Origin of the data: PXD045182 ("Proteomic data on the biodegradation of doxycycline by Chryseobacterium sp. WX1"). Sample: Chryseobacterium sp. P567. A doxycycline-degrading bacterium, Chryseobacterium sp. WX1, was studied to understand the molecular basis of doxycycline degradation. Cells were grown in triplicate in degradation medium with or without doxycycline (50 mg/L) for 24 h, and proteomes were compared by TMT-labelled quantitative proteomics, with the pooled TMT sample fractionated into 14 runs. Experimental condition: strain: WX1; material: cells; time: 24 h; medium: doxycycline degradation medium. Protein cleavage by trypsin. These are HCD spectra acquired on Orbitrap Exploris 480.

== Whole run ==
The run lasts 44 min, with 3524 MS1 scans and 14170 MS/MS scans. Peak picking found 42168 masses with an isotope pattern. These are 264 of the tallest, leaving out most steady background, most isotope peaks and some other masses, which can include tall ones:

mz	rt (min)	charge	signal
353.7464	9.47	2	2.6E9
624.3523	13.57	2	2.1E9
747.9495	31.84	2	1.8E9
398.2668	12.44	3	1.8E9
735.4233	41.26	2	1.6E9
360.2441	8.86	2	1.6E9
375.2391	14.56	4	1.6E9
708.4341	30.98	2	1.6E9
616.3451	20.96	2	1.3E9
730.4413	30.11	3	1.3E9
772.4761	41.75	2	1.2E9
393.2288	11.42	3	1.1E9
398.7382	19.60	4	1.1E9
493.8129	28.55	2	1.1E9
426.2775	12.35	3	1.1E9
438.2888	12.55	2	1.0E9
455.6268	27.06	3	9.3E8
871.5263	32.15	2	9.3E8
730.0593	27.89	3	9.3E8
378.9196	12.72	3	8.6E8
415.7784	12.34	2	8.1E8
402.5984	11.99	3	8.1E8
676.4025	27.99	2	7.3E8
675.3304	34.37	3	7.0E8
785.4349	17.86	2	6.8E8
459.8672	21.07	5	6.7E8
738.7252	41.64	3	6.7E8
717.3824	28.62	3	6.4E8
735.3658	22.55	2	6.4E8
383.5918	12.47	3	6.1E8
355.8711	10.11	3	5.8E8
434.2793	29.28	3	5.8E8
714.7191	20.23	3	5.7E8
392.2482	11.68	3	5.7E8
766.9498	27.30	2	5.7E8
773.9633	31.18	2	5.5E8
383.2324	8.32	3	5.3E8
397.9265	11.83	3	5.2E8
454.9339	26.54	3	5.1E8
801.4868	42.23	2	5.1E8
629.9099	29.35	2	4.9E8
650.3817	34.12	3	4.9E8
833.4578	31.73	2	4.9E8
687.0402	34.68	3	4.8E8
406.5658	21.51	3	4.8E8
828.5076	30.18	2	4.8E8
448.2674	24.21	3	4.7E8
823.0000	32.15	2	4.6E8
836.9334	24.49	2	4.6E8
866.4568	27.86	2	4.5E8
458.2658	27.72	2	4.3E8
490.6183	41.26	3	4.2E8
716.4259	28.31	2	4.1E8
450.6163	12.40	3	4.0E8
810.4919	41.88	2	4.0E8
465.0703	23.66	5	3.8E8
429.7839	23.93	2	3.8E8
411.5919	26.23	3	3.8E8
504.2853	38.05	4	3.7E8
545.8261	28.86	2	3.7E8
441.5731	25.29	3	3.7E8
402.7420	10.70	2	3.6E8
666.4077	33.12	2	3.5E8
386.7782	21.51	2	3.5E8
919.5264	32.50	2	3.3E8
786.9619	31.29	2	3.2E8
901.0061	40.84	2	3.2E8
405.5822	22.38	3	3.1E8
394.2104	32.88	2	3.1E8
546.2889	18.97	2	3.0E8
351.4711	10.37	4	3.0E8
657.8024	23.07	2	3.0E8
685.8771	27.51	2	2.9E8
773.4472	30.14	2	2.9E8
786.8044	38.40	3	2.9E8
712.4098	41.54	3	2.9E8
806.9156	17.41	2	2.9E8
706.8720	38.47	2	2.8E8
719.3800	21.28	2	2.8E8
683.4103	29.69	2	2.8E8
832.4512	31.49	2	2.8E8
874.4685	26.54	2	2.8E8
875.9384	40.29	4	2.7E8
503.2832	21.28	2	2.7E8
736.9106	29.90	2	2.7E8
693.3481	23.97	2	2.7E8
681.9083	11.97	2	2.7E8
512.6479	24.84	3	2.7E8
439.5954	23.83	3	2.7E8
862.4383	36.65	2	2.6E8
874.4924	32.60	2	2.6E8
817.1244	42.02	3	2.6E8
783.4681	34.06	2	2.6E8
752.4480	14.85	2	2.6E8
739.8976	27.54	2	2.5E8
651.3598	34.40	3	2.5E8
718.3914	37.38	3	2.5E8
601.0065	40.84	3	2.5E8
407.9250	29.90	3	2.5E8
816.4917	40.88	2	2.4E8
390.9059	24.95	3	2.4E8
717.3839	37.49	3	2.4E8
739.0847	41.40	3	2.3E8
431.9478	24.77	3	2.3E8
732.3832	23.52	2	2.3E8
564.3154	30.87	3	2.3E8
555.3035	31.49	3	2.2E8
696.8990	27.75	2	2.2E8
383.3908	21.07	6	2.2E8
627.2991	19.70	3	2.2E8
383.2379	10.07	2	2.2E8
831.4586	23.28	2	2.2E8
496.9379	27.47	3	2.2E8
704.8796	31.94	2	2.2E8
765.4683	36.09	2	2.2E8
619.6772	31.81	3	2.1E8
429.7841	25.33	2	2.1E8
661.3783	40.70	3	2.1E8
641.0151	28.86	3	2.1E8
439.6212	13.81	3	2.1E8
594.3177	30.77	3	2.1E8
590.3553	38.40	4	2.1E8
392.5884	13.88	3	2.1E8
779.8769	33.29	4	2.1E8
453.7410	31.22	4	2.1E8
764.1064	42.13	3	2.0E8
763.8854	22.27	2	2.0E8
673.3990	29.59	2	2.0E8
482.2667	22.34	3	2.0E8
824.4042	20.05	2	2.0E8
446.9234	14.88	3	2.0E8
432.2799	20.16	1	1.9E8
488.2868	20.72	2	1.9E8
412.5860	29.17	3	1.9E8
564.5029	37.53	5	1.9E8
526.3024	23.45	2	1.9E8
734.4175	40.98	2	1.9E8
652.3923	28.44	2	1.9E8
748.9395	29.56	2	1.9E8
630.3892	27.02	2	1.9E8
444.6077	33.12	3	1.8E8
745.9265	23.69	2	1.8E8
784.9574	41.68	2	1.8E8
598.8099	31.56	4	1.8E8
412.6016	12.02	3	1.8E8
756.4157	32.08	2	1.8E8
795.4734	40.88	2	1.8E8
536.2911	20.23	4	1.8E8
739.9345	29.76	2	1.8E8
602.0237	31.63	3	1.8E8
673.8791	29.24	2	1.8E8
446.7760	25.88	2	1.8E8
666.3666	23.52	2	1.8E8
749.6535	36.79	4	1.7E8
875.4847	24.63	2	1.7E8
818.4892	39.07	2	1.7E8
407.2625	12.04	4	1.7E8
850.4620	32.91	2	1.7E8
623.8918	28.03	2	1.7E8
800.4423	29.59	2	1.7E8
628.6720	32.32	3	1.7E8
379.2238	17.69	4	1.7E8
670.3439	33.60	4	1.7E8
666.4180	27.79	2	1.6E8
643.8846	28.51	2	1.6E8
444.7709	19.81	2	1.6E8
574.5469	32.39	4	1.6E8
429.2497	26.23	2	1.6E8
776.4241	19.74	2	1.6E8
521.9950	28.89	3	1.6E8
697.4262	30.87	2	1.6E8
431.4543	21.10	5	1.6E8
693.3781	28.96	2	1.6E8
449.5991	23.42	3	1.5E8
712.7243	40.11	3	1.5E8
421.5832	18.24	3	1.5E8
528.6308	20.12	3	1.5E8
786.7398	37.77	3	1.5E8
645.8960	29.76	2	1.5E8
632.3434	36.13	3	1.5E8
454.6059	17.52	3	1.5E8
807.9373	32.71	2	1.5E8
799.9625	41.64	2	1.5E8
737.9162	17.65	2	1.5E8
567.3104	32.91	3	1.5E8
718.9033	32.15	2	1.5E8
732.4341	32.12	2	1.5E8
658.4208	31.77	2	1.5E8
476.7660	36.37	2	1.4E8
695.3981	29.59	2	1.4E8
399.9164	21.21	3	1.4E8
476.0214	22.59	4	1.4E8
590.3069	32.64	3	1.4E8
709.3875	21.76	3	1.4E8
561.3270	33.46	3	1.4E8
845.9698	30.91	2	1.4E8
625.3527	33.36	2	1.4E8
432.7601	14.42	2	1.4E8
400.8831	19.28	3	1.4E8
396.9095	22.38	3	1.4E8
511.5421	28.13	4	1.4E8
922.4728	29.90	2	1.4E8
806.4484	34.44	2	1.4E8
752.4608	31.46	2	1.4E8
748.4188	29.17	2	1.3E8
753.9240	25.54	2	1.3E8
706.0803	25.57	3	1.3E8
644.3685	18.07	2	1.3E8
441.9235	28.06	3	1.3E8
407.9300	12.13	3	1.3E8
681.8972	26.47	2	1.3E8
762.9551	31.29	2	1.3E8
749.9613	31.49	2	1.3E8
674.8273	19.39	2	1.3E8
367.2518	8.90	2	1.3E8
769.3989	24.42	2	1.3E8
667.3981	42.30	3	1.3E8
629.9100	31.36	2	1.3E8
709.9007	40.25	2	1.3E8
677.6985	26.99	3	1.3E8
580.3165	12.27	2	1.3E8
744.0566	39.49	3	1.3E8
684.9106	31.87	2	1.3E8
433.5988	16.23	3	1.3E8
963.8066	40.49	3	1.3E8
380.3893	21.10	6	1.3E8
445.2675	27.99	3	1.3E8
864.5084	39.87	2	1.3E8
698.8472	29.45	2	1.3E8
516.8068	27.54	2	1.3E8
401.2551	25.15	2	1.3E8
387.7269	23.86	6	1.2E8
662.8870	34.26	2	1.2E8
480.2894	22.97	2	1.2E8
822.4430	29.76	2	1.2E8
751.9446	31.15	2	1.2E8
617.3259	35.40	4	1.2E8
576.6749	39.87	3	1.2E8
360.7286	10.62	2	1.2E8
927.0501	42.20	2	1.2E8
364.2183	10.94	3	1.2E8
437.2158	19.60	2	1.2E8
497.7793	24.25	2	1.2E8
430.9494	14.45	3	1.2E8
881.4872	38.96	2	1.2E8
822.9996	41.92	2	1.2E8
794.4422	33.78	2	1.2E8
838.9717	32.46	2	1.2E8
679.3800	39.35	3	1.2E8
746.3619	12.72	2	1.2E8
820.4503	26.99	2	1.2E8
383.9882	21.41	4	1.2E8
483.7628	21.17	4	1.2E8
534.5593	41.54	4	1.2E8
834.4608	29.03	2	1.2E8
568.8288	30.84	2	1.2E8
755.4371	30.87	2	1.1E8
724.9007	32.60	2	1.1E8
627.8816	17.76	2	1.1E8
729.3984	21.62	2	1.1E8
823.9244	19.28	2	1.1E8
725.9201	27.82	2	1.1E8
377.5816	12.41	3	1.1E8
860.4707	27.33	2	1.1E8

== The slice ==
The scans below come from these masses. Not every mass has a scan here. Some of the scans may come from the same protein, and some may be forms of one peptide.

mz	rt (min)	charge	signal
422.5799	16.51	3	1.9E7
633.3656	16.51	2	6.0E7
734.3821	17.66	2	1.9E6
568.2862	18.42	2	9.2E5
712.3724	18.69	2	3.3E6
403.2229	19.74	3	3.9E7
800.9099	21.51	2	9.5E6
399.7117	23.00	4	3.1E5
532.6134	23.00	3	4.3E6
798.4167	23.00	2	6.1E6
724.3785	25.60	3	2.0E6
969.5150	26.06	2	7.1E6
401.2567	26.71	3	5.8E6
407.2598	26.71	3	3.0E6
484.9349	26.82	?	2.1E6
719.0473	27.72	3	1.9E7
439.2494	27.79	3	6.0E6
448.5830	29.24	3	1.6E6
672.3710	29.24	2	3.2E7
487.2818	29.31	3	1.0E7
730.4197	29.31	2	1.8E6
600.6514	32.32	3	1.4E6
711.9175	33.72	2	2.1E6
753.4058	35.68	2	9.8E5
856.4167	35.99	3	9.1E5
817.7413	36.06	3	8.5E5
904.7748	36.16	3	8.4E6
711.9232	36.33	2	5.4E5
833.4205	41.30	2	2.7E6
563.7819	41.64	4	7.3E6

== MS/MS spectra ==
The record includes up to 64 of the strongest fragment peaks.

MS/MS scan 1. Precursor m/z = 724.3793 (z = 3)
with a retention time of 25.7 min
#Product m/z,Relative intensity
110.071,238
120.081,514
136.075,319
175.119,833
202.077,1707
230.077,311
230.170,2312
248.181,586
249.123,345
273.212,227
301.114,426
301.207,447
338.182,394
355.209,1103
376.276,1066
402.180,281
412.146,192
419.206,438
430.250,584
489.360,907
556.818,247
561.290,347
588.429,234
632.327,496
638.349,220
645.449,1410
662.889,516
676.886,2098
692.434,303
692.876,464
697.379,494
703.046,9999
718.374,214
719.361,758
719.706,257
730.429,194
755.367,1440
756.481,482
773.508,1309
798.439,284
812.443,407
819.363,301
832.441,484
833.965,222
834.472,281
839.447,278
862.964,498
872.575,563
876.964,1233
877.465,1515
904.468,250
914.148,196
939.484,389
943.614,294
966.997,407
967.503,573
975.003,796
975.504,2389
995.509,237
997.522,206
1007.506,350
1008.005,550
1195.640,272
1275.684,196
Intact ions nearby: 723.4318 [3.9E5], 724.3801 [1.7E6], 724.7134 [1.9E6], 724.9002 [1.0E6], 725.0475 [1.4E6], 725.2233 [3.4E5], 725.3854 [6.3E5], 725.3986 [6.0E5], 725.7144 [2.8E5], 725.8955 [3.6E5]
Possible sequences:
- (+229.16)-AEMASIYK(+229.16)PSSEPM(+15.99)R: very strong, 99%
Identified fragments:
136.075	Imm-Y
175.119	y(1)
230.170	tag ion
273.212	a(1)
301.207	b(1)
355.209	y(3)-CH4SO
402.180	y(3)-NH3
419.206	y(3)
430.250	b(2)
561.290	b(3)
632.327	b(4)
676.886	b(8)++
703.046	parent-CH4SO+++
718.374	parent-H2O+++
719.361	b(5)
755.367	y(7)-CH4SO
812.443	b(11)++
819.363	y(7)
832.441	b(6)
876.964	b(12)++
877.465	b(12)++ iso1
995.509	b(7)
1275.684	y(9)-CH4SO

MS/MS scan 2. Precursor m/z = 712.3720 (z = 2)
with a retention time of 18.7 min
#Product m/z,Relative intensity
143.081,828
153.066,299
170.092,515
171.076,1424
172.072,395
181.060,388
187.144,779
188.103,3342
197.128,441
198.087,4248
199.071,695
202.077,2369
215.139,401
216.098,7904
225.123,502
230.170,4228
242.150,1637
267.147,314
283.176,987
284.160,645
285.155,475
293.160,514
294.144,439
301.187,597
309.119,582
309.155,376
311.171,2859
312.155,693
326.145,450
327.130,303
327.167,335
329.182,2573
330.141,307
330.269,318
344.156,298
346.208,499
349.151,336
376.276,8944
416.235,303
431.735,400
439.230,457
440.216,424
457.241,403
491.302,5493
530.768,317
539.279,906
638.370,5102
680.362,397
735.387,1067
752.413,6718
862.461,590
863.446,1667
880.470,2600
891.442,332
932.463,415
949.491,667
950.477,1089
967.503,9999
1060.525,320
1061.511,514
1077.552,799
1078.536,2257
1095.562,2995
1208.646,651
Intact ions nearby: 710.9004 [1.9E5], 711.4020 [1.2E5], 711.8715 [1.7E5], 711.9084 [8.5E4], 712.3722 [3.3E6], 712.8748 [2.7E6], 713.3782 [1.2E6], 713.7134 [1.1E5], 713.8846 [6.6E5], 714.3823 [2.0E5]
Possible sequences:
- NTLQSQNFDK(+229.16): very strong, 99%
Identified fragments:
187.144	int. TL-CO
188.103	a(2)
197.128	int. TL-H2O
198.087	b(2)-H2O
199.071	b(2)-NH3
215.139	int. TL
216.098	b(2)
230.170	tag ion
242.150	int. LQ
301.187	a(3)
311.171	b(3)-H2O
312.155	b(3)-NH3
326.145	int. QSQ-H2O
329.182	b(3)
330.141	int. SQN
344.156	int. QSQ
376.276	y(1)
431.735	y(5)-H2O++
439.230	b(4)-H2O
440.216	b(4)-NH3
457.241	b(4)
491.302	y(2)
539.279	y(7)-H2O++
638.370	y(3)
735.387	y(4)-NH3
752.413	y(4)
862.461	y(5)-H2O
863.446	y(5)-NH3
880.470	y(5)
949.491	y(6)-H2O
950.477	y(6)-NH3
967.503	y(6)
1077.552	y(7)-H2O
1078.536	y(7)-NH3
1095.562	y(7)
1208.646	y(8)

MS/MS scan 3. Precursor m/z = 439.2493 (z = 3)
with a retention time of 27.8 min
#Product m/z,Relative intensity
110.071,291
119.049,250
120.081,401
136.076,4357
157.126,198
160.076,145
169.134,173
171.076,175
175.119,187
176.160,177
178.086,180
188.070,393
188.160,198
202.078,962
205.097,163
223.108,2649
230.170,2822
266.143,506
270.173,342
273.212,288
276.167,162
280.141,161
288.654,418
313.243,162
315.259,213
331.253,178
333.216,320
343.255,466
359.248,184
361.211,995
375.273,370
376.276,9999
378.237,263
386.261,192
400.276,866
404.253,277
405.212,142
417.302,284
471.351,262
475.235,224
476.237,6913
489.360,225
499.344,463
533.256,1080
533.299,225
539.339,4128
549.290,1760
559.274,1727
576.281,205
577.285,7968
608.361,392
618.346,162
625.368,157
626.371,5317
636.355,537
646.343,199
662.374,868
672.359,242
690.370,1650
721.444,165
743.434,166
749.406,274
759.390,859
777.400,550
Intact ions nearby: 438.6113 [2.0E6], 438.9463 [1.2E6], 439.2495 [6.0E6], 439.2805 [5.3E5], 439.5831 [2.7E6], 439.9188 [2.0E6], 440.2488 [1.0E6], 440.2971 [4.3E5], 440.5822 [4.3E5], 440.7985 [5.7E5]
Possible sequences:
- (+229.16)-MN(+0.98)TLSYK(+229.16): very strong, 99%
Identified fragments:
136.076	Imm-Y
230.170	tag ion
270.173	y(2)++
333.216	a(1)
359.248	y(1)-NH3
361.211	b(1)
376.276	y(1)
476.237	b(2)
539.339	y(2)
549.290	a(3)
559.274	b(3)-H2O
577.285	b(3)
608.361	y(3)-H2O
626.371	y(3)
662.374	a(4)
672.359	b(4)-H2O
690.370	b(4)
721.444	y(4)-H2O
749.406	a(5)
759.390	b(5)-H2O
777.400	b(5)

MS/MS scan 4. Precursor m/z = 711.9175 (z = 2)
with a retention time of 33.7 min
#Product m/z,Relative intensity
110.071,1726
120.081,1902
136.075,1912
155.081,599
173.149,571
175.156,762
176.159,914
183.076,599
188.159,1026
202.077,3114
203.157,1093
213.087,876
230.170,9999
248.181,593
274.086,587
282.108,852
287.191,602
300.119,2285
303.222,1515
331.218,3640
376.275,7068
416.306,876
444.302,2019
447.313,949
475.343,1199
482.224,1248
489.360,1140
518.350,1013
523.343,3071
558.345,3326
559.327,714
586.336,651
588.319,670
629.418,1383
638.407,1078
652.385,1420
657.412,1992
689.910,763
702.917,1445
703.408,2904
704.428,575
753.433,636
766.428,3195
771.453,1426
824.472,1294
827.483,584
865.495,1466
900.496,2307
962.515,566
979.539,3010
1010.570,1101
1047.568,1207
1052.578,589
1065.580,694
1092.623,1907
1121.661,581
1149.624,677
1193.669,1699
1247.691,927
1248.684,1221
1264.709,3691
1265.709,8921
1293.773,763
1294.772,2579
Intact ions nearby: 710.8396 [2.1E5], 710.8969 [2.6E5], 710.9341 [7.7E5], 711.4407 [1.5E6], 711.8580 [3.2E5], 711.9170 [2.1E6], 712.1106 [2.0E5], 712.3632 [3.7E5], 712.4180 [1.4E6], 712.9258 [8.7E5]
Possible sequences:
- (+229.16)-TINVNEFK(+229.16): strong, 90%
Identified fragments:
120.081	Imm-F
230.170	tag ion
303.222	a(1)
331.218	b(1)
376.275	y(1)
416.306	a(2)
444.302	b(2)
523.343	y(2)
558.345	b(3)
629.418	a(4)
652.385	y(3)
657.412	b(4)
702.917	parent-H2O++
703.408	parent-NH3++
766.428	y(4)
771.453	b(5)
865.495	y(5)
900.496	b(6)
962.515	y(6)-NH3
979.539	y(6)
1047.568	b(7)
1092.623	y(7)

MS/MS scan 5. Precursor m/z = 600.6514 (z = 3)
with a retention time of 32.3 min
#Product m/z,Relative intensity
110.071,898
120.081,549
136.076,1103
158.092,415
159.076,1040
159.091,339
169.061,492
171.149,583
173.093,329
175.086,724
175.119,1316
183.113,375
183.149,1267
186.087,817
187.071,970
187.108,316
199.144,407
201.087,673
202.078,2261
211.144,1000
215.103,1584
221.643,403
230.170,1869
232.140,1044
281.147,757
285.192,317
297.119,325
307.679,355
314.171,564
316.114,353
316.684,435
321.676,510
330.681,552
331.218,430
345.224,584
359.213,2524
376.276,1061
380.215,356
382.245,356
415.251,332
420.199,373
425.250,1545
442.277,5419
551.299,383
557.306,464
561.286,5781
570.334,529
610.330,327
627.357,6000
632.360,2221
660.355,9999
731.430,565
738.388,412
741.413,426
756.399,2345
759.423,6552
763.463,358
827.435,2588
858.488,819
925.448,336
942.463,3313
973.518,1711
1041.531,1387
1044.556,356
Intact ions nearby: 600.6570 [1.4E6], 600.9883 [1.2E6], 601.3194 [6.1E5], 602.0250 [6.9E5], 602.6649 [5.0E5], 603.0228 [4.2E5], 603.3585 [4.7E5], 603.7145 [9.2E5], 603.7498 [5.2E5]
Possible sequences:
- (+229.16)-EW(+15.99)VVVDAEGQPLGR: strong, 90%
Identified fragments:
158.092	y(1)-NH3
159.076	int. DA-CO
159.091	Imm-W
171.149	int. VV-CO
173.093	int. AE-CO
175.119	y(1)
183.149	int. PL-CO
186.087	int. GQ
187.071	int. DA
187.108	int. VD-CO
199.144	int. VV
201.087	int. AE
211.144	int. PL
215.103	int. VD
221.643	y(4)++
230.170	tag ion
232.140	y(2)
314.171	int. VVD
316.114	int. DAE
331.218	a(1)
345.224	y(3)
359.213	b(1)
425.250	y(4)-NH3
442.277	y(4)
561.286	b(2)
570.334	y(5)
610.330	y(6)-NH3
627.357	y(6)
632.360	a(3)
660.355	b(3)
731.430	a(4)
738.388	y(7)-H2O
741.413	b(4)-H2O
756.399	y(7)
759.423	b(4)
827.435	y(8)
858.488	b(5)
942.463	y(9)
973.518	b(6)
1041.531	y(10)
1044.556	b(7)

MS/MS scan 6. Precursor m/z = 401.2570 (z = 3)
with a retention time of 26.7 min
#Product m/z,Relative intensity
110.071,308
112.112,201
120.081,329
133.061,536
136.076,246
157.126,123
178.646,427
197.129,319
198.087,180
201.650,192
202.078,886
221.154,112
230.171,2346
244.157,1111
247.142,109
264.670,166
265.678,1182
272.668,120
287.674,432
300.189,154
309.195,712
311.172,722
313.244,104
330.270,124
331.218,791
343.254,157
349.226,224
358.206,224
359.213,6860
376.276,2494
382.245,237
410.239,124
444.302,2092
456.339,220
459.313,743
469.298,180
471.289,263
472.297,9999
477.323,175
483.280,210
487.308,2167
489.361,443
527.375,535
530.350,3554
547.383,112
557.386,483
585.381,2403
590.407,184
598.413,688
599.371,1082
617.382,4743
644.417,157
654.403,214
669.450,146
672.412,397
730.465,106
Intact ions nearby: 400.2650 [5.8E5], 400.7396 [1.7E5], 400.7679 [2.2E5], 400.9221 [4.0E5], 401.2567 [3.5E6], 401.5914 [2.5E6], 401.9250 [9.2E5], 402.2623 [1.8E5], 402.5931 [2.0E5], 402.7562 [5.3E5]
Possible sequences:
- (+229.16)-ELLSAT(-18.01)K(+229.16): moderate, 80%
- other: very weak, 20%
Identified fragments:
221.154	y(2)-H2O++
230.171	tag ion
265.678	y(3)++
300.189	y(4)-H2O++
309.195	y(4)++
331.218	a(1)
359.213	b(1)
376.276	y(1)
444.302	a(2)
459.313	y(2)
472.297	b(2)
530.350	y(3)
557.386	a(3)
585.381	b(3)
599.371	y(4)-H2O
617.382	y(4)
644.417	a(4)
654.403	b(4)-H2O
672.412	b(4)
730.465	y(5)

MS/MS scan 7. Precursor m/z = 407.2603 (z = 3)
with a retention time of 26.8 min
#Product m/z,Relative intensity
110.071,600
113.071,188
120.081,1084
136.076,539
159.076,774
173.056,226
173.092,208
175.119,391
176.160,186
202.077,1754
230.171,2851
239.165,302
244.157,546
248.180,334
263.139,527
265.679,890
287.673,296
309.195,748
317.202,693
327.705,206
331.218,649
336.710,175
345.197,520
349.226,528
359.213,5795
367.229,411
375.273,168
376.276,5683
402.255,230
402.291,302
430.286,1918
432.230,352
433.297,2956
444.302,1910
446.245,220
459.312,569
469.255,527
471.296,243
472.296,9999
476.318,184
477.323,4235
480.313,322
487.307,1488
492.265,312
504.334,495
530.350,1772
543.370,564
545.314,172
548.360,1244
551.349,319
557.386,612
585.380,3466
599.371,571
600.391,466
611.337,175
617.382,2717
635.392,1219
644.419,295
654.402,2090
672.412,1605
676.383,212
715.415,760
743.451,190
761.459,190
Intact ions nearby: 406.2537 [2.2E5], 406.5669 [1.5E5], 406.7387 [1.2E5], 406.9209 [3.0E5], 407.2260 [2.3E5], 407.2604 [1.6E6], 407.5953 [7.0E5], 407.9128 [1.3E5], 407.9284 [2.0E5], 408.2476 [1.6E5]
Possible sequences:
- (+229.16)-ELLSATK(+229.16): strong, 90%
Identified fragments:
159.076	int. SA
173.092	int. AT
230.171	tag ion
239.165	y(2)++
265.679	y(3)-H2O++
309.195	y(4)-H2O++
331.218	a(1)
359.213	b(1)
376.276	y(1)
444.302	a(2)
459.312	y(2)-H2O
472.296	b(2)
477.323	y(2)
530.350	y(3)-H2O
548.360	y(3)
557.386	a(3)
585.380	b(3)
617.382	y(4)-H2O
635.392	y(4)
644.419	a(4)
654.402	b(4)-H2O
672.412	b(4)
743.451	b(5)

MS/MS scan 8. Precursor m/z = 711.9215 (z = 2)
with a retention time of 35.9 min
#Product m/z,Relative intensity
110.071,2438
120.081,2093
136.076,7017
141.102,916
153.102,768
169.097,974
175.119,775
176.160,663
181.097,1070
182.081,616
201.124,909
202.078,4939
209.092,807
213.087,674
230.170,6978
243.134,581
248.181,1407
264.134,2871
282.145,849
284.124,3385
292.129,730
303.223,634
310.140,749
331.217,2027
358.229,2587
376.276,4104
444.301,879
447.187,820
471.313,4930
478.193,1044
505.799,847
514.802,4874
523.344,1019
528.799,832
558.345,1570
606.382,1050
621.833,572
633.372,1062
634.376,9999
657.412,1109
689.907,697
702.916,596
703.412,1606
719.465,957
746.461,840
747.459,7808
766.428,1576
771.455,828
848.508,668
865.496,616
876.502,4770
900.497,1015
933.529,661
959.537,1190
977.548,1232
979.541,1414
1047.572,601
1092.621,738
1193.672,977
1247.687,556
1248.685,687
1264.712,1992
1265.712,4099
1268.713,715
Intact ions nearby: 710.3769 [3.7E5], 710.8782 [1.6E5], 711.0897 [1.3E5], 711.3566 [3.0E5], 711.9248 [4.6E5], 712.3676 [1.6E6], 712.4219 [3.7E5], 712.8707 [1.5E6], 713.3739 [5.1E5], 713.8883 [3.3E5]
Same precursor as scan 4, but 2 min later. The peaks in common include that scan's b(6), b(7), y(1), y(2), y(4), y(5), y(6) and y(7).
Possible sequences:
- (+229.16)-TINVNEFK(+229.16): strong, 95%
Identified fragments:
120.081	Imm-F
230.170	tag ion
303.223	a(1)
331.217	b(1)
376.276	y(1)
444.301	b(2)
523.344	y(2)
558.345	b(3)
634.376	y(3)-H2O
657.412	b(4)
702.916	parent-H2O++
703.412	parent-NH3++
766.428	y(4)
771.455	b(5)
865.496	y(5)
900.497	b(6)
979.541	y(6)
1047.572	b(7)
1092.621	y(7)

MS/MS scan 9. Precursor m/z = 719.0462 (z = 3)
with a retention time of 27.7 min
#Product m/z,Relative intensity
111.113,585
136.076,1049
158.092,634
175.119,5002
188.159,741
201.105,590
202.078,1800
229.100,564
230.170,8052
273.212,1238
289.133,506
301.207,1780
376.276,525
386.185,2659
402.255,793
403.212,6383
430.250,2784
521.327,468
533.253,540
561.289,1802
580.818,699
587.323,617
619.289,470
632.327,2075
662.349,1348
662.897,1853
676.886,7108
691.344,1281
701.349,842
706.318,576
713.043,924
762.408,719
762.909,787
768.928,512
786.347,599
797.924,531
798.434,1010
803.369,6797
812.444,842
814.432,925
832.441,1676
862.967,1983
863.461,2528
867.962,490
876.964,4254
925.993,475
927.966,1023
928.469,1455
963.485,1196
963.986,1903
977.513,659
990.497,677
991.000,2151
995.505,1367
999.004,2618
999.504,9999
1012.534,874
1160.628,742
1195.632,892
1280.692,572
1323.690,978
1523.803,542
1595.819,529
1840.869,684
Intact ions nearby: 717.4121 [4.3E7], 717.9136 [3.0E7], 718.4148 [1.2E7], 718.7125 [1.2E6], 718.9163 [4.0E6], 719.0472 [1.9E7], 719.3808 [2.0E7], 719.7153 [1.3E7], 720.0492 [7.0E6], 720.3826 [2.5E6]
Relative to scan 1, the neutral mass is about 16.00 Da lighter. Shared peaks include scan 1's b(3), b(4), b(6), b(7), b(8)++, b(11)++, b(12)++ and y(1). Moved by the same mass: scan 1's y(3) to 403.212, y(7) to 803.369.
Possible sequences:
- (+229.16)-AEMASIYK(+229.16)PSSEPMR: very strong, 99%
Identified fragments:
136.076	Imm-Y
158.092	y(1)-NH3
175.119	y(1)
201.105	int. PM-CO
229.100	int. PM
230.170	tag ion
273.212	a(1)
289.133	y(2)-NH3
301.207	b(1)
386.185	y(3)-NH3
402.255	a(2)
403.212	y(3)
430.250	b(2)
521.327	int. YK(+229.16)
561.289	b(3)
580.818	y(8)++
619.289	y(5)
632.327	b(4)
662.349	y(9)++
676.886	b(8)++
701.349	b(5)-H2O
706.318	y(6)
713.043	parent-H2O+++
762.408	y(11)++
762.909	y(11)++ iso1
768.928	b(10)++
786.347	y(7)-NH3
797.924	y(12)++
803.369	y(7)
812.444	b(11)++
814.432	b(6)-H2O
832.441	b(6)
867.962	b(12)-H2O++
876.964	b(12)++
927.966	y(14)++
928.469	y(14)++ iso1
995.505	b(7)
1160.628	y(8)
1323.690	y(9)
1523.803	y(11)

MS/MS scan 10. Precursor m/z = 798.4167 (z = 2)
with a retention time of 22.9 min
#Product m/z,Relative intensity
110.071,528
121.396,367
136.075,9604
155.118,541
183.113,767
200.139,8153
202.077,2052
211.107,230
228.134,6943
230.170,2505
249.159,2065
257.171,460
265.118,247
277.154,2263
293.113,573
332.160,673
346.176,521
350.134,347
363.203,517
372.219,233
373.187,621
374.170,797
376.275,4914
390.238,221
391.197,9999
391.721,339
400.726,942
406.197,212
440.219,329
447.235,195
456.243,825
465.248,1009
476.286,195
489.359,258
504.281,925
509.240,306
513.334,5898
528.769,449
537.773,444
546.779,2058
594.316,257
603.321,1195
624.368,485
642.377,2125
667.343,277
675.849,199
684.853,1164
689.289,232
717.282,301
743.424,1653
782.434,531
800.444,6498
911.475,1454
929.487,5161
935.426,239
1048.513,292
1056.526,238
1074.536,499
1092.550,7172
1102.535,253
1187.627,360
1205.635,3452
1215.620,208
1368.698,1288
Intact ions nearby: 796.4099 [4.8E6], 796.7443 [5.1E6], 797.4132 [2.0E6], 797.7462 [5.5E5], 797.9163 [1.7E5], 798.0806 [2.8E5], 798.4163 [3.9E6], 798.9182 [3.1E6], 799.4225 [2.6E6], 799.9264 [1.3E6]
Possible sequences:
- NLYLYEGTEHK(+229.16): very strong, 99%
Identified fragments:
110.071	Imm-H
136.075	Imm-Y
200.139	a(2)
211.107	b(2)-NH3
228.134	b(2)
230.170	tag ion
249.159	int. LY-CO
265.118	int. YE-CO
277.154	int. LY
293.113	int. YE
350.134	int. YEG
363.203	a(3)
373.187	b(3)-H2O
374.170	b(3)-NH3
376.275	y(1)
390.238	int. LYL
391.197	b(3)
391.721	y(5)-H2O++
400.726	y(5)++
406.197	int. LYE
440.219	int. YLY
456.243	y(6)-H2O++
465.248	y(6)++
476.286	a(4)
504.281	b(4)
513.334	y(2)
537.773	y(7)-H2O++
546.779	y(7)++
594.316	y(8)-H2O++
603.321	y(8)++
624.368	y(3)-H2O
642.377	y(3)
667.343	b(5)
675.849	y(9)-H2O++
684.853	y(9)++
743.424	y(4)
782.434	y(5)-H2O
800.444	y(5)
911.475	y(6)-H2O
929.487	y(6)
1074.536	y(7)-H2O
1092.550	y(7)
1187.627	y(8)-H2O
1205.635	y(8)
1368.698	y(9)

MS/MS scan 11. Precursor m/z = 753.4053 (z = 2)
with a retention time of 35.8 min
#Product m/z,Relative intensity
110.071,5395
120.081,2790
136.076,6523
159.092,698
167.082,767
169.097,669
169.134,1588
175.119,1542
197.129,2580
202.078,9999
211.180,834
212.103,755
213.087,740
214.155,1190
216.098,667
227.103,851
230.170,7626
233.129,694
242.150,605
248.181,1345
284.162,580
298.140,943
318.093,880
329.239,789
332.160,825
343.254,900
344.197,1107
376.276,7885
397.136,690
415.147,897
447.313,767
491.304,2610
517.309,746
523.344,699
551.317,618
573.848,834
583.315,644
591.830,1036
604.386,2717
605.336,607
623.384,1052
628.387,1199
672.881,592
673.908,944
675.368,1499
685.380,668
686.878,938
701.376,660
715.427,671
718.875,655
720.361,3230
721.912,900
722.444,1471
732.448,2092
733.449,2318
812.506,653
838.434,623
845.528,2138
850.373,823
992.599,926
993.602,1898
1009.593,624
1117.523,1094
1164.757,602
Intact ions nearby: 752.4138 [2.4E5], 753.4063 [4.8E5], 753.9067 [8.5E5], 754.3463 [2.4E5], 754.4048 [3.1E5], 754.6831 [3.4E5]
Possible sequences:
- DDSPVFLQIDK(+229.16): very strong, 99%
Identified fragments:
120.081	Imm-F
230.170	tag ion
284.162	int. SPV
318.093	b(3)
344.197	int. PVF
376.276	y(1)
397.136	b(4)-H2O
415.147	b(4)
491.304	y(2)
604.386	y(3)
715.427	y(4)-NH3
732.448	y(4)
845.528	y(5)
992.599	y(6)

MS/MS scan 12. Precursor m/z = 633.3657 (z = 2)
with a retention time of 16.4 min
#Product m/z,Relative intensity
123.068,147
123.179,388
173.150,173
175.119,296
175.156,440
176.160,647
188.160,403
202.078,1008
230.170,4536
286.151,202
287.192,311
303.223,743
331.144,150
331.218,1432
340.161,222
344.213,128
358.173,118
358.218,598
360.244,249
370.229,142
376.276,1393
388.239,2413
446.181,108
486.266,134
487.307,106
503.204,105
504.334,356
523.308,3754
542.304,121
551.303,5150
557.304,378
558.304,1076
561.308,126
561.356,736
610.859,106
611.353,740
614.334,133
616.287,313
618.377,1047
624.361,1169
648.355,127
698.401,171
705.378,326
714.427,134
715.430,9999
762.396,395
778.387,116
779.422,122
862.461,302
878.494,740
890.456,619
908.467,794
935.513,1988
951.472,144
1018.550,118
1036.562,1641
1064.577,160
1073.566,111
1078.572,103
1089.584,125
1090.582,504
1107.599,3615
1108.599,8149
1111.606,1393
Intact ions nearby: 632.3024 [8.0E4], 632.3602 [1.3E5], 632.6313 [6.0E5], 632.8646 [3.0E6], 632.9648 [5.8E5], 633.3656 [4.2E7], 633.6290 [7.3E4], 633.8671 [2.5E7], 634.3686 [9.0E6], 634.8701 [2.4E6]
Possible sequences:
- (+229.16)-TGYPGGQK(+229.16): very strong, 99%
Identified fragments:
230.170	tag ion
303.223	a(1)
331.218	b(1)
340.161	int. PGGQ
358.218	y(5)++
360.244	a(2)
370.229	b(2)-H2O
376.276	y(1)
388.239	b(2)
487.307	y(2)-NH3
504.334	y(2)
523.308	a(3)
551.303	b(3)
561.356	y(3)
618.377	y(4)
624.361	parent-H2O++
648.355	b(4)
698.401	y(5)-NH3
705.378	b(5)
715.430	y(5)
762.396	b(6)
862.461	a(7)
878.494	y(6)
890.456	b(7)
935.513	y(7)

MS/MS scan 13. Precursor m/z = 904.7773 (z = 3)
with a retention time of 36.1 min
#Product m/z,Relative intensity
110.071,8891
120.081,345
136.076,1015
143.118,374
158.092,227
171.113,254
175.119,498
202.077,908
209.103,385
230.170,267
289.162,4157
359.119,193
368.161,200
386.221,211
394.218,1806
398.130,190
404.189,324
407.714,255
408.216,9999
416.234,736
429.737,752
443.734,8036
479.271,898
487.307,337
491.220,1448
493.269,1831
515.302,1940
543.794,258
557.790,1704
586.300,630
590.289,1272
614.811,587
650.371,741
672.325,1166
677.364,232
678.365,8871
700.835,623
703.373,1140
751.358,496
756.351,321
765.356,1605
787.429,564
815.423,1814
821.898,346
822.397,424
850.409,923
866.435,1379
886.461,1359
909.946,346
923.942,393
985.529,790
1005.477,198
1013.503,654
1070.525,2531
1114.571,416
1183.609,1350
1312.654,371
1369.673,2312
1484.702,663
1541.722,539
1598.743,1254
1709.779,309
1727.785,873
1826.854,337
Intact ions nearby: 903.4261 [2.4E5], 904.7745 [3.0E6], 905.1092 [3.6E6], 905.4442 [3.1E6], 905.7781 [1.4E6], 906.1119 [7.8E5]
Possible sequences:
- (+229.16)-GEVYHAVEGGN(+0.98)GELGFYLVSDGGR: very strong, 99%
Identified fragments:
110.071	Imm-H
120.081	Imm-F
136.076	Imm-Y
143.118	int. AV-CO
158.092	y(1)-NH3
171.113	int. AV
175.119	y(1)
209.103	int. HA
230.170	tag ion
289.162	y(3)
359.119	int. EGGN(+0.98)
368.161	int. GFY
404.189	y(4)
408.216	b(5)++
416.234	b(2)
443.734	b(6)++
487.307	a(3)
491.220	y(5)
493.269	b(7)++
515.302	b(3)
557.790	b(8)++
586.300	b(9)++
590.289	y(6)
614.811	b(10)++
650.371	a(4)
672.325	b(11)++
678.365	b(4)
700.835	b(12)++
703.373	y(7)
756.351	b(13)-H2O++
765.356	b(13)++
787.429	a(5)
815.423	b(5)
821.898	b(14)++
822.397	b(14)++ iso1
850.409	b(15)++
866.435	y(8)
886.461	b(6)
923.942	b(16)++
985.529	b(7)
1005.477	b(17)++
1013.503	y(9)
1070.525	y(10)
1114.571	b(8)
1183.609	y(11)
1312.654	y(12)
1369.673	y(13)
1484.702	y(14)
1541.722	y(15)
1598.743	y(16)
1709.779	y(17)-H2O
1727.785	y(17)
1826.854	y(18)

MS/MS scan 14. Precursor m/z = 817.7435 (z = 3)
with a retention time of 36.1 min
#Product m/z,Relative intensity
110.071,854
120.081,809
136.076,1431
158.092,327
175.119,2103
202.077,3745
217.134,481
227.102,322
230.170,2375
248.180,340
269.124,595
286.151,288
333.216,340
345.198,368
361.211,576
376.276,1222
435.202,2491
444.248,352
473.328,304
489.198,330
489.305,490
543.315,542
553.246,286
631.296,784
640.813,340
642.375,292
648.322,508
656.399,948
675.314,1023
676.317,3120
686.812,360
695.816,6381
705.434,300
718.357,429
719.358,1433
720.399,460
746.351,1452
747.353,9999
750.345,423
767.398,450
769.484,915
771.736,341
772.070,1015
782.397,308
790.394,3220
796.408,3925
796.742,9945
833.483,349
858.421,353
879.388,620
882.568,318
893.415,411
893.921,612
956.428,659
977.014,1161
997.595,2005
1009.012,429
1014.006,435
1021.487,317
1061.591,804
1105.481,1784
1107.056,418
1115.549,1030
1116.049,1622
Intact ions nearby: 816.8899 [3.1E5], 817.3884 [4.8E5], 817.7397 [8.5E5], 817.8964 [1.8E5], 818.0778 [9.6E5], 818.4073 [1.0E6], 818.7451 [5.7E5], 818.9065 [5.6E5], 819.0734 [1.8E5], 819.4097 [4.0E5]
Possible sequences:
- (+229.16)-MM(+15.99)VLLIDERPEEVTDMER: strong, 90%
- (+229.16)-M(+15.99)MVLLIDERPEEVTDMER: very weak, 10%
The fragments leave the site open.
Identified fragments (first sequence):
158.092	y(1)-NH3
175.119	y(1)
230.170	tag ion
286.151	y(2)-H2O
333.216	a(1)
361.211	b(1)
435.202	y(3)
444.248	b(2)-CH4SO
543.315	b(3)-CH4SO
553.246	y(9)++
631.296	y(10)++
656.399	b(4)-CH4SO
686.812	y(11)-H2O++
695.816	y(11)++
720.399	b(4)
750.345	y(6)
769.484	b(5)-CH4SO
796.408	parent-CH4SO+++
796.742	parent-CH4SO+++ iso1
833.483	b(5)
879.388	y(7)
882.568	b(6)-CH4SO
997.595	b(7)-CH4SO
1009.012	b(15)++
1061.591	b(7)
1105.481	y(9)

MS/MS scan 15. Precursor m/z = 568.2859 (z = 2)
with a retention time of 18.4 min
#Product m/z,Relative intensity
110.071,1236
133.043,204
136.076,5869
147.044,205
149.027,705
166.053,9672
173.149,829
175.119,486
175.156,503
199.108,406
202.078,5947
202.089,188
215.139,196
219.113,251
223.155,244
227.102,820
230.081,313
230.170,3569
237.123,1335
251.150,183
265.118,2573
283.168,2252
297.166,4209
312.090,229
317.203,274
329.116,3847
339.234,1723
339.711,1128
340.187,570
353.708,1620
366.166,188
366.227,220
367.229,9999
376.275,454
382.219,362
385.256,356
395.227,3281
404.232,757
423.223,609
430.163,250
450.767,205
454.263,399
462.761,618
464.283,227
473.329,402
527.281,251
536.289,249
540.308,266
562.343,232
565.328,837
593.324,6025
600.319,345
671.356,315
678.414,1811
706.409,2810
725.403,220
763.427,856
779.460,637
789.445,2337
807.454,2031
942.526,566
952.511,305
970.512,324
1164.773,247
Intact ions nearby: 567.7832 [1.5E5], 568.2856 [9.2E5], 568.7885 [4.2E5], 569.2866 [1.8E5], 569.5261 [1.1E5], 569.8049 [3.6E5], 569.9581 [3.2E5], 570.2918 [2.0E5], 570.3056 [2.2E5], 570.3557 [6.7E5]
Possible sequences:
- (+229.16)-HPEITYM(+15.99): very strong, 99%
Identified fragments:
110.071	Imm-H
136.076	Imm-Y
166.053	y(1)
199.108	int. PE-CO
215.139	int. IT
227.102	int. PE
230.170	tag ion
265.118	y(2)-CH4SO
329.116	y(2)
339.234	a(1)
340.187	int. PEI
353.708	b(4)++
366.166	y(3)-CH4SO
367.229	b(1)
395.227	b(5)-H2O++
404.232	b(5)++
430.163	y(3)
464.283	b(2)
536.289	parent-CH4SO++
565.328	a(3)
593.324	b(3)
678.414	a(4)
706.409	b(4)
779.460	a(5)
789.445	b(5)-H2O
807.454	b(5)
942.526	a(6)
952.511	b(6)-H2O
970.512	b(6)

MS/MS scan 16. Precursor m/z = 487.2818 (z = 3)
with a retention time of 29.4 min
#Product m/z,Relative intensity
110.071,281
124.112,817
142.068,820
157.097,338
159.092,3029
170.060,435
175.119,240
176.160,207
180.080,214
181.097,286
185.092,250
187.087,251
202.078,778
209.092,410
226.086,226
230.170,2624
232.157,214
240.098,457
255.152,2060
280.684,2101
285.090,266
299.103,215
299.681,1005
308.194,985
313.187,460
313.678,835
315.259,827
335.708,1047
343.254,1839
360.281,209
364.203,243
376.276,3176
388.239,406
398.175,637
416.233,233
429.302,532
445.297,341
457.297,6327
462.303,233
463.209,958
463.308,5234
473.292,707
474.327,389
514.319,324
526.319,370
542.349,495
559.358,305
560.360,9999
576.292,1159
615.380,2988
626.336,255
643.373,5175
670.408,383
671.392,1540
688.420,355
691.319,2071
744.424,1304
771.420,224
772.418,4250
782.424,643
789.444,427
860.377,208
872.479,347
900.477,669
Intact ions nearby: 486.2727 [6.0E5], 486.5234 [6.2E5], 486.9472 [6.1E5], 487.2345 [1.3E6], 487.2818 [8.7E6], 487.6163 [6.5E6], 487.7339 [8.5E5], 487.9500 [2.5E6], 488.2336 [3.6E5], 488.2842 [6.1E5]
Possible sequences:
- (+229.16)-INWEQPSK(+229.16): very strong, 99%
Identified fragments:
157.097	int. PS-CO
159.092	Imm-W
185.092	int. PS
230.170	tag ion
232.157	y(2)++
280.684	y(3)++
315.259	a(1)
335.708	y(4)-H2O++
343.254	b(1)
376.276	y(1)
429.302	a(2)
445.297	y(2)-H2O
457.297	b(2)
463.308	y(2)
542.349	y(3)-H2O
560.360	y(3)
615.380	a(3)
643.373	b(3)
670.408	y(4)-H2O
671.392	y(4)-NH3
688.420	y(4)
744.424	a(4)
772.418	b(4)
872.479	a(5)
900.477	b(5)

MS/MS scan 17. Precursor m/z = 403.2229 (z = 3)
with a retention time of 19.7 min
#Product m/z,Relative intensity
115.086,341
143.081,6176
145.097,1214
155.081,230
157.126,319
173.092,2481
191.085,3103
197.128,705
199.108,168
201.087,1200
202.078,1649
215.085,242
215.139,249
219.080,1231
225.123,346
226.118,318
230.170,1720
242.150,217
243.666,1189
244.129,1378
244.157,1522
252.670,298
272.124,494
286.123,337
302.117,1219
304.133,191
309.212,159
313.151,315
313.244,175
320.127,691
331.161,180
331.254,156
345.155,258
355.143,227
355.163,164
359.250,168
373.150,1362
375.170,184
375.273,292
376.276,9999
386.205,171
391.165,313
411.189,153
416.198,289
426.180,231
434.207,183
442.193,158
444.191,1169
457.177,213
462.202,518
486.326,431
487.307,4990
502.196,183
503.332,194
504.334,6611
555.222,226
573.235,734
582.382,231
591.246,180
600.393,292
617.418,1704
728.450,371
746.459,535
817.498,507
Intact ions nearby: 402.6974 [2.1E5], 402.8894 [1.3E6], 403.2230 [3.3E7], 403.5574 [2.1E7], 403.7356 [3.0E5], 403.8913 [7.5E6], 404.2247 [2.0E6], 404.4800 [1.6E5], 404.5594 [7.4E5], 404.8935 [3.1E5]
Possible sequences:
- SMTAAELQK(+229.16): very strong, 99%
Identified fragments:
115.086	int. AA-CO
143.081	int. AA
145.097	int. TA-CO
155.081	int. TA-H2O
173.092	int. TA
191.085	a(2)
201.087	int. AE
219.080	b(2)
226.118	int. TAA-H2O
230.170	tag ion
242.150	int. LQ
244.129	int. TAA
244.157	y(2)-NH3++
252.670	y(2)++
272.124	int. AAE
286.123	int. MTA-H2O
302.117	b(3)-H2O
304.133	int. MTA
309.212	y(3)++
320.127	b(3)
359.250	y(1)-NH3
373.150	b(4)-H2O
375.170	int. MTAA
376.276	y(1)
391.165	b(4)
434.207	a(5)
444.191	b(5)-H2O
462.202	b(5)
486.326	y(2)-H2O
487.307	y(2)-NH3
504.334	y(2)
573.235	b(6)-H2O
591.246	b(6)
600.393	y(3)-NH3
617.418	y(3)
728.450	y(4)-H2O
746.459	y(4)
817.498	y(5)

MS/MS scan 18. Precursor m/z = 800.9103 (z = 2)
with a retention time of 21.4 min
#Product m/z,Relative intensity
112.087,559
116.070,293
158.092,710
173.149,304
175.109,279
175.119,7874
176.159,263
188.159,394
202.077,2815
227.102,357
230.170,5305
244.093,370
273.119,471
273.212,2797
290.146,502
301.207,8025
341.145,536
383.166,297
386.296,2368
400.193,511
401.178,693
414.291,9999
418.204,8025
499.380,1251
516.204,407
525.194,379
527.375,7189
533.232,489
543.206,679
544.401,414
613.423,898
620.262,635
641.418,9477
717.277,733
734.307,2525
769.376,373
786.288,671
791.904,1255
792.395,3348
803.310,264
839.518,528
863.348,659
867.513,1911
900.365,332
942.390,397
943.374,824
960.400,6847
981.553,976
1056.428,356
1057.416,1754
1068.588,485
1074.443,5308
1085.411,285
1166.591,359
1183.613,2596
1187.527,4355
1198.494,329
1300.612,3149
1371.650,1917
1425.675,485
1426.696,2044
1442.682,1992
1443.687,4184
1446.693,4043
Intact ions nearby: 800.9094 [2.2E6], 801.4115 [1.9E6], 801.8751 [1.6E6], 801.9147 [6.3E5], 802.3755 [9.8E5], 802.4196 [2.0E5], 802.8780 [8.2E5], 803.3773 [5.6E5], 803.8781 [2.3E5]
Possible sequences:
- (+229.16)-ALINPENSDQDR: very strong, 99%
Identified fragments:
112.087	Imm-R-NH3
158.092	y(1)-NH3
175.119	y(1)
227.102	int. PE
230.170	tag ion
244.093	int. EN
273.119	y(2)-NH3
273.212	a(1)
290.146	y(2)
301.207	b(1)
341.145	int. NPE
386.296	a(2)
400.193	y(3)-H2O
401.178	y(3)-NH3
414.291	b(2)
418.204	y(3)
499.380	a(3)
516.204	y(4)-NH3
527.375	b(3)
533.232	y(4)
543.206	int. PENSD
613.423	a(4)
620.262	y(5)
641.418	b(4)
717.277	y(6)-NH3
734.307	y(6)
791.904	parent-H2O++
792.395	parent-NH3++
839.518	a(6)
863.348	y(7)
867.513	b(6)
942.390	y(8)-H2O
943.374	y(8)-NH3
960.400	y(8)
981.553	b(7)
1056.428	y(9)-H2O
1057.416	y(9)-NH3
1068.588	b(8)
1074.443	y(9)
1166.591	b(9)-NH3
1183.613	b(9)
1187.527	y(10)
1300.612	y(11)
1426.696	b(11)

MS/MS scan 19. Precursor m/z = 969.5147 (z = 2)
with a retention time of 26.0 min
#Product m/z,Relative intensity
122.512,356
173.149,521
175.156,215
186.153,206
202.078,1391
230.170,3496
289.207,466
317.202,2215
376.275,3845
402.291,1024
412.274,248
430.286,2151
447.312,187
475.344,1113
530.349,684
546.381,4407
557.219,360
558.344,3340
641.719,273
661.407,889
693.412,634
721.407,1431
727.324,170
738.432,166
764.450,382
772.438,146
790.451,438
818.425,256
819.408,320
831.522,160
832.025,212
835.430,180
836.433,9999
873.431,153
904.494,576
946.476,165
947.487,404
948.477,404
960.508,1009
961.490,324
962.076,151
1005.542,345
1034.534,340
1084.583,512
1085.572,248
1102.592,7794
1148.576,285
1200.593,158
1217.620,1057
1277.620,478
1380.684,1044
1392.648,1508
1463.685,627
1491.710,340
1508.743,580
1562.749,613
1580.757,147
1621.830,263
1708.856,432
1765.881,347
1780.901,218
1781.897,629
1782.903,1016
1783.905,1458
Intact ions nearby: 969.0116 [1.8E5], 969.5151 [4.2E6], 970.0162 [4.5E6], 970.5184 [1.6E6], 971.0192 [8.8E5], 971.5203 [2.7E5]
Possible sequences:
- (+229.16)-SIQYDPTNQ(+0.98)DAVK(+229.16): weak, 50%
- (+229.16)-SLQYDPTNQ(+0.98)DAVK(+229.16): weak, 50%
The I/L forms fit the peaks equally well.
Identified fragments (first sequence):
230.170	tag ion
289.207	a(1)
317.202	b(1)
376.275	y(1)
402.291	a(2)
412.274	b(2)-H2O
430.286	b(2)
475.344	y(2)
530.349	a(3)
546.381	y(3)
557.219	int. PTNQ(+0.98)D
558.344	b(3)
661.407	y(4)
693.412	a(4)
721.407	b(4)
772.438	y(5)-H2O
790.451	y(5)
818.425	b(5)-H2O
819.408	b(5)-NH3
836.433	b(5)
904.494	y(6)
960.508	parent-H2O++
1005.542	y(7)
1034.534	b(7)
1084.583	y(8)-H2O
1085.572	y(8)-NH3
1102.592	y(8)
1148.576	b(8)
1200.593	y(9)-NH3
1217.620	y(9)
1277.620	b(9)
1380.684	y(10)
1392.648	b(10)
1463.685	b(11)
1491.710	y(11)-NH3
1508.743	y(11)
1562.749	b(12)
1621.830	y(12)

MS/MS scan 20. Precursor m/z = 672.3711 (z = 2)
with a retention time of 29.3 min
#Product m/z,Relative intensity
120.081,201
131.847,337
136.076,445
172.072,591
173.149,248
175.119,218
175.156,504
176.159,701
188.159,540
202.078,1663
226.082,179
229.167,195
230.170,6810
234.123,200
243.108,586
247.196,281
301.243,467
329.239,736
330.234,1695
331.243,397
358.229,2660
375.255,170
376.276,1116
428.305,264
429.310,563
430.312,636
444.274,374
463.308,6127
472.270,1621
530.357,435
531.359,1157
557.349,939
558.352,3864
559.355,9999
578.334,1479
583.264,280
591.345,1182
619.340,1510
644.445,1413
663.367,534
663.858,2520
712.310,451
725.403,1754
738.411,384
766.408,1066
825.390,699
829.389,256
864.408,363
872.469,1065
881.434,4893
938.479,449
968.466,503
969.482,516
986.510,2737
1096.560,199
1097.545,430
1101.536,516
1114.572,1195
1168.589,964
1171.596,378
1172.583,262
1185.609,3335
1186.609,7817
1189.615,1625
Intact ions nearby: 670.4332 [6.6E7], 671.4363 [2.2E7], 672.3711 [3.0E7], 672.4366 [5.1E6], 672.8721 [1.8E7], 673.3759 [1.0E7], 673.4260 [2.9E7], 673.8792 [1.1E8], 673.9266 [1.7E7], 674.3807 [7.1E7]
Possible sequences:
- (+229.16)-QNFFDSK(+229.16): strong, 95%
Identified fragments:
120.081	Imm-F
230.170	tag ion
330.234	a(1)
358.229	b(1)
376.276	y(1)
444.274	a(2)
463.308	y(2)
472.270	b(2)
578.334	y(3)
591.345	a(3)
619.340	b(3)
663.367	parent-H2O++
663.858	parent-NH3++
725.403	y(4)
738.411	a(4)
766.408	b(4)
864.408	b(5)-NH3
872.469	y(5)
881.434	b(5)
968.466	b(6)
969.482	y(6)-NH3
986.510	y(6)

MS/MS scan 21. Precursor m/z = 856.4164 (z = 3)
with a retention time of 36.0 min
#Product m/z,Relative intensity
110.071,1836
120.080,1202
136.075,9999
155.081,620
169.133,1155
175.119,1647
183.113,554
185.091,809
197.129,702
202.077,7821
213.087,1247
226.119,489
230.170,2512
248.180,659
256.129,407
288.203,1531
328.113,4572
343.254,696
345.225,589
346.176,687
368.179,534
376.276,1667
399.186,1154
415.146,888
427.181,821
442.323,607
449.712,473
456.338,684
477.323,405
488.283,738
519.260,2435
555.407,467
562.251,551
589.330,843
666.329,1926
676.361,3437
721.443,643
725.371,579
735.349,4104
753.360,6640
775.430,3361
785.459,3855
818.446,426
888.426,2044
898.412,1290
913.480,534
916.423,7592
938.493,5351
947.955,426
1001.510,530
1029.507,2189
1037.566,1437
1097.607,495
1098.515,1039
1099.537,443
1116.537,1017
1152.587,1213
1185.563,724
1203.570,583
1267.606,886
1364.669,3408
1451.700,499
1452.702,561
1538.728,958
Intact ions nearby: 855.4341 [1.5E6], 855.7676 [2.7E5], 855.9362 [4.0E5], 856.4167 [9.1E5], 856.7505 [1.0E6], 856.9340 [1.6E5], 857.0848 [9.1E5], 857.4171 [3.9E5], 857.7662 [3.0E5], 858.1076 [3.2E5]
Possible sequences:
- (+229.16)-SSDFSYISSPDDVYVSTAQ(+0.98)IR: very strong, 98%
Identified fragments:
120.080	Imm-F
136.075	Imm-Y
175.119	y(1)
185.091	int. SP
213.087	int. PD
230.170	tag ion
288.203	y(2)
328.113	int. PDD
415.146	int. SPDD
427.181	int. PDDV
488.283	y(4)
519.260	b(3)
589.330	y(5)
666.329	b(4)
676.361	y(6)
725.371	a(5)
735.349	b(5)-H2O
753.360	b(5)
775.430	y(7)
888.426	a(6)
898.412	b(6)-H2O
916.423	b(6)
938.493	y(8)
1001.510	a(7)
1029.507	b(7)
1037.566	y(9)
1116.537	b(8)
1152.587	y(10)
1185.563	b(9)-H2O
1203.570	b(9)
1267.606	y(11)
1364.669	y(12)
1451.700	y(13)
1452.702	y(13) iso1
1538.728	y(14)

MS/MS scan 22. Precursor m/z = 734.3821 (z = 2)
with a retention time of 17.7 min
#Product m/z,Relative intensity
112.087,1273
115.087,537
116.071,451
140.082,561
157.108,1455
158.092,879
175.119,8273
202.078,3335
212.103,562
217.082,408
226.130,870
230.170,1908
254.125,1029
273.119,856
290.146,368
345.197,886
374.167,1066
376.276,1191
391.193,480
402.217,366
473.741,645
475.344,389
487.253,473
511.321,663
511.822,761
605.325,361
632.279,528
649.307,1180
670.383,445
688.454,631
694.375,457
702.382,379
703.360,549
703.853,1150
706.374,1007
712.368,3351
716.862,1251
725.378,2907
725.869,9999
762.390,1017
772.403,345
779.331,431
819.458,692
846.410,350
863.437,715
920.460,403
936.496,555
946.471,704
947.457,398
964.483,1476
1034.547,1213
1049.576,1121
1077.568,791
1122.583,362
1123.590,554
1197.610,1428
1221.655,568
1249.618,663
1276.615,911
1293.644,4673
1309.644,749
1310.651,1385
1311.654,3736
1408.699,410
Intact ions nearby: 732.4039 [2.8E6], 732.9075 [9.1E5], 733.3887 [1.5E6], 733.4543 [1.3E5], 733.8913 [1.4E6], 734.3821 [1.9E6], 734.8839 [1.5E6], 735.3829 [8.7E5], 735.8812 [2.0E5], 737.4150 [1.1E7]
Possible sequences:
- RNYSQITTLTDR: very strong, 99%
Identified fragments:
112.087	Imm-R-NH3
157.108	y(1)-H2O
158.092	y(1)-NH3
175.119	y(1)
217.082	int. TD
254.125	b(2)-NH3
273.119	y(2)-NH3
290.146	y(2)
374.167	y(3)-NH3
391.193	y(3)
473.741	b(8)-H2O++
487.253	y(4)-NH3
605.325	y(5)
632.279	b(5)-NH3
649.307	b(5)
706.374	y(6)
725.378	parent-H2O++
725.869	parent-NH3++
762.390	b(6)
819.458	y(7)
846.410	b(7)-NH3
863.437	b(7)
936.496	a(8)
946.471	b(8)-H2O
947.457	b(8)-NH3
964.483	b(8)
1034.547	y(9)
1049.576	a(9)
1077.568	b(9)
1197.610	y(10)
1276.615	b(11)-NH3
1293.644	b(11)
1311.654	y(11)

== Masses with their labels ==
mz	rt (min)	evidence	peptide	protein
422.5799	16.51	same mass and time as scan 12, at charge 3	(+229.16)-TGYPGGQK(+229.16)	rplM
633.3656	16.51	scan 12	(+229.16)-TGYPGGQK(+229.16)	rplM
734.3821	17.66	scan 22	RNYSQITTLTDR	nuoD
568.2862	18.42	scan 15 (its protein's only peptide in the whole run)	(+229.16)-HPEITYM(+15.99)	Efflux RND transporter permease subunit (A0A411DK41) (rests on one peptide)
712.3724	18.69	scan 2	NTLQSQNFDK(+229.16)	non-specific protein-tyrosine kinase (A0A411DNQ4)
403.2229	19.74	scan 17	SMTAAELQK(+229.16)	rplM
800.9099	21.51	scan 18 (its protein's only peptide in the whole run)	(+229.16)-ALINPENSDQDR	5-carboxymethyl-2-hydroxymuconate Delta-isomerase (A0A411DHJ0) (rests on one peptide)
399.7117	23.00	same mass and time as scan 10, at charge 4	NLYLYEGTEHK(+229.16)	rplM
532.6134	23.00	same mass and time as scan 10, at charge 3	NLYLYEGTEHK(+229.16)	rplM
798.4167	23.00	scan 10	NLYLYEGTEHK(+229.16)	rplM
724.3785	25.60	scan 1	(+229.16)-AEMASIYK(+229.16)PSSEPM(+15.99)R	non-specific protein-tyrosine kinase (A0A411DNQ4)
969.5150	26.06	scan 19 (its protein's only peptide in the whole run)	(+229.16)-SIQYDPTNQ(+0.98)DAVK(+229.16) (I or L uncertain)	Uncharacterized protein (A0A1N7JRP3) (rests on one peptide)
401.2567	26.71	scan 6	(+229.16)-ELLSAT(-18.01)K(+229.16) (uncertain)	non-specific protein-tyrosine kinase (A0A411DNQ4), if the peptide is right
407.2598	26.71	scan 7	(+229.16)-ELLSATK(+229.16)	non-specific protein-tyrosine kinase (A0A411DNQ4)
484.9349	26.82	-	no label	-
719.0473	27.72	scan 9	(+229.16)-AEMASIYK(+229.16)PSSEPMR	non-specific protein-tyrosine kinase (A0A411DNQ4)
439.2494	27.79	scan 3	(+229.16)-MN(+0.98)TLSYK(+229.16)	rplM
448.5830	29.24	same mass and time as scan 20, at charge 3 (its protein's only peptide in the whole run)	(+229.16)-QNFFDSK(+229.16)	Class I SAM-dependent RNA methyltransferase (A0AAD0YZI5) (rests on one peptide)
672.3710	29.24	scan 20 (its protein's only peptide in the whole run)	(+229.16)-QNFFDSK(+229.16)	Class I SAM-dependent RNA methyltransferase (A0AAD0YZI5) (rests on one peptide)
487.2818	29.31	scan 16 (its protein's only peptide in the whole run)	(+229.16)-INWEQPSK(+229.16)	fmt (rests on one peptide)
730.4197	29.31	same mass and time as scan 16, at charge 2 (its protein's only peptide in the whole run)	(+229.16)-INWEQPSK(+229.16)	fmt (rests on one peptide)
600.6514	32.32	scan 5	(+229.16)-EW(+15.99)VVVDAEGQPLGR	rplM
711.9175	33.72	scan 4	(+229.16)-TINVNEFK(+229.16)	rplM
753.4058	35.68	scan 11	DDSPVFLQIDK(+229.16)	non-specific protein-tyrosine kinase (A0A411DNQ4)
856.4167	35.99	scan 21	(+229.16)-SSDFSYISSPDDVYVSTAQ(+0.98)IR	rho
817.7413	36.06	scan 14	(+229.16)-MM(+15.99)VLLIDERPEEVTDMER (site uncertain)	rho
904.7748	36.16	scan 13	(+229.16)-GEVYHAVEGGN(+0.98)GELGFYLVSDGGR	nuoD
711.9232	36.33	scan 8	(+229.16)-TINVNEFK(+229.16)	rplM
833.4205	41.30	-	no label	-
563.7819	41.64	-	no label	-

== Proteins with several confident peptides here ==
- Scans 1, 2, 7, 9 and 11: 4 peptides of non-specific protein-tyrosine kinase (EU348_12755, A0A411DNQ4, Chryseobacterium indologenes). These scans cover residues 140-150, 369-378, 407-421 and 560-566 of its 834 residues. Scan 6 may belong here too.
- Scans 3, 4, 5, 8, 10, 12 and 17: 6 peptides of Large ribosomal subunit protein uL13 (rplM, A0A1N7QVY3, Chryseobacterium gambrini). These scans cover residues 1-7, 19-32, 83-99, 126-136 and 144-151 of its 151 residues.
- Scans 13 and 22: 2 peptides of NADH-quinone oxidoreductase subunit D (nuoD, A0A411DPH3, Chryseobacterium indologenes). These scans cover residues 71-82 and 338-361 of its 407 residues.
- Scans 14 and 21: 2 peptides of Transcription termination factor Rho (rho, A0AAD0YY88, Chryseobacterium indologenes). These scans cover residues 258-278 and 392-409 of its 606 residues.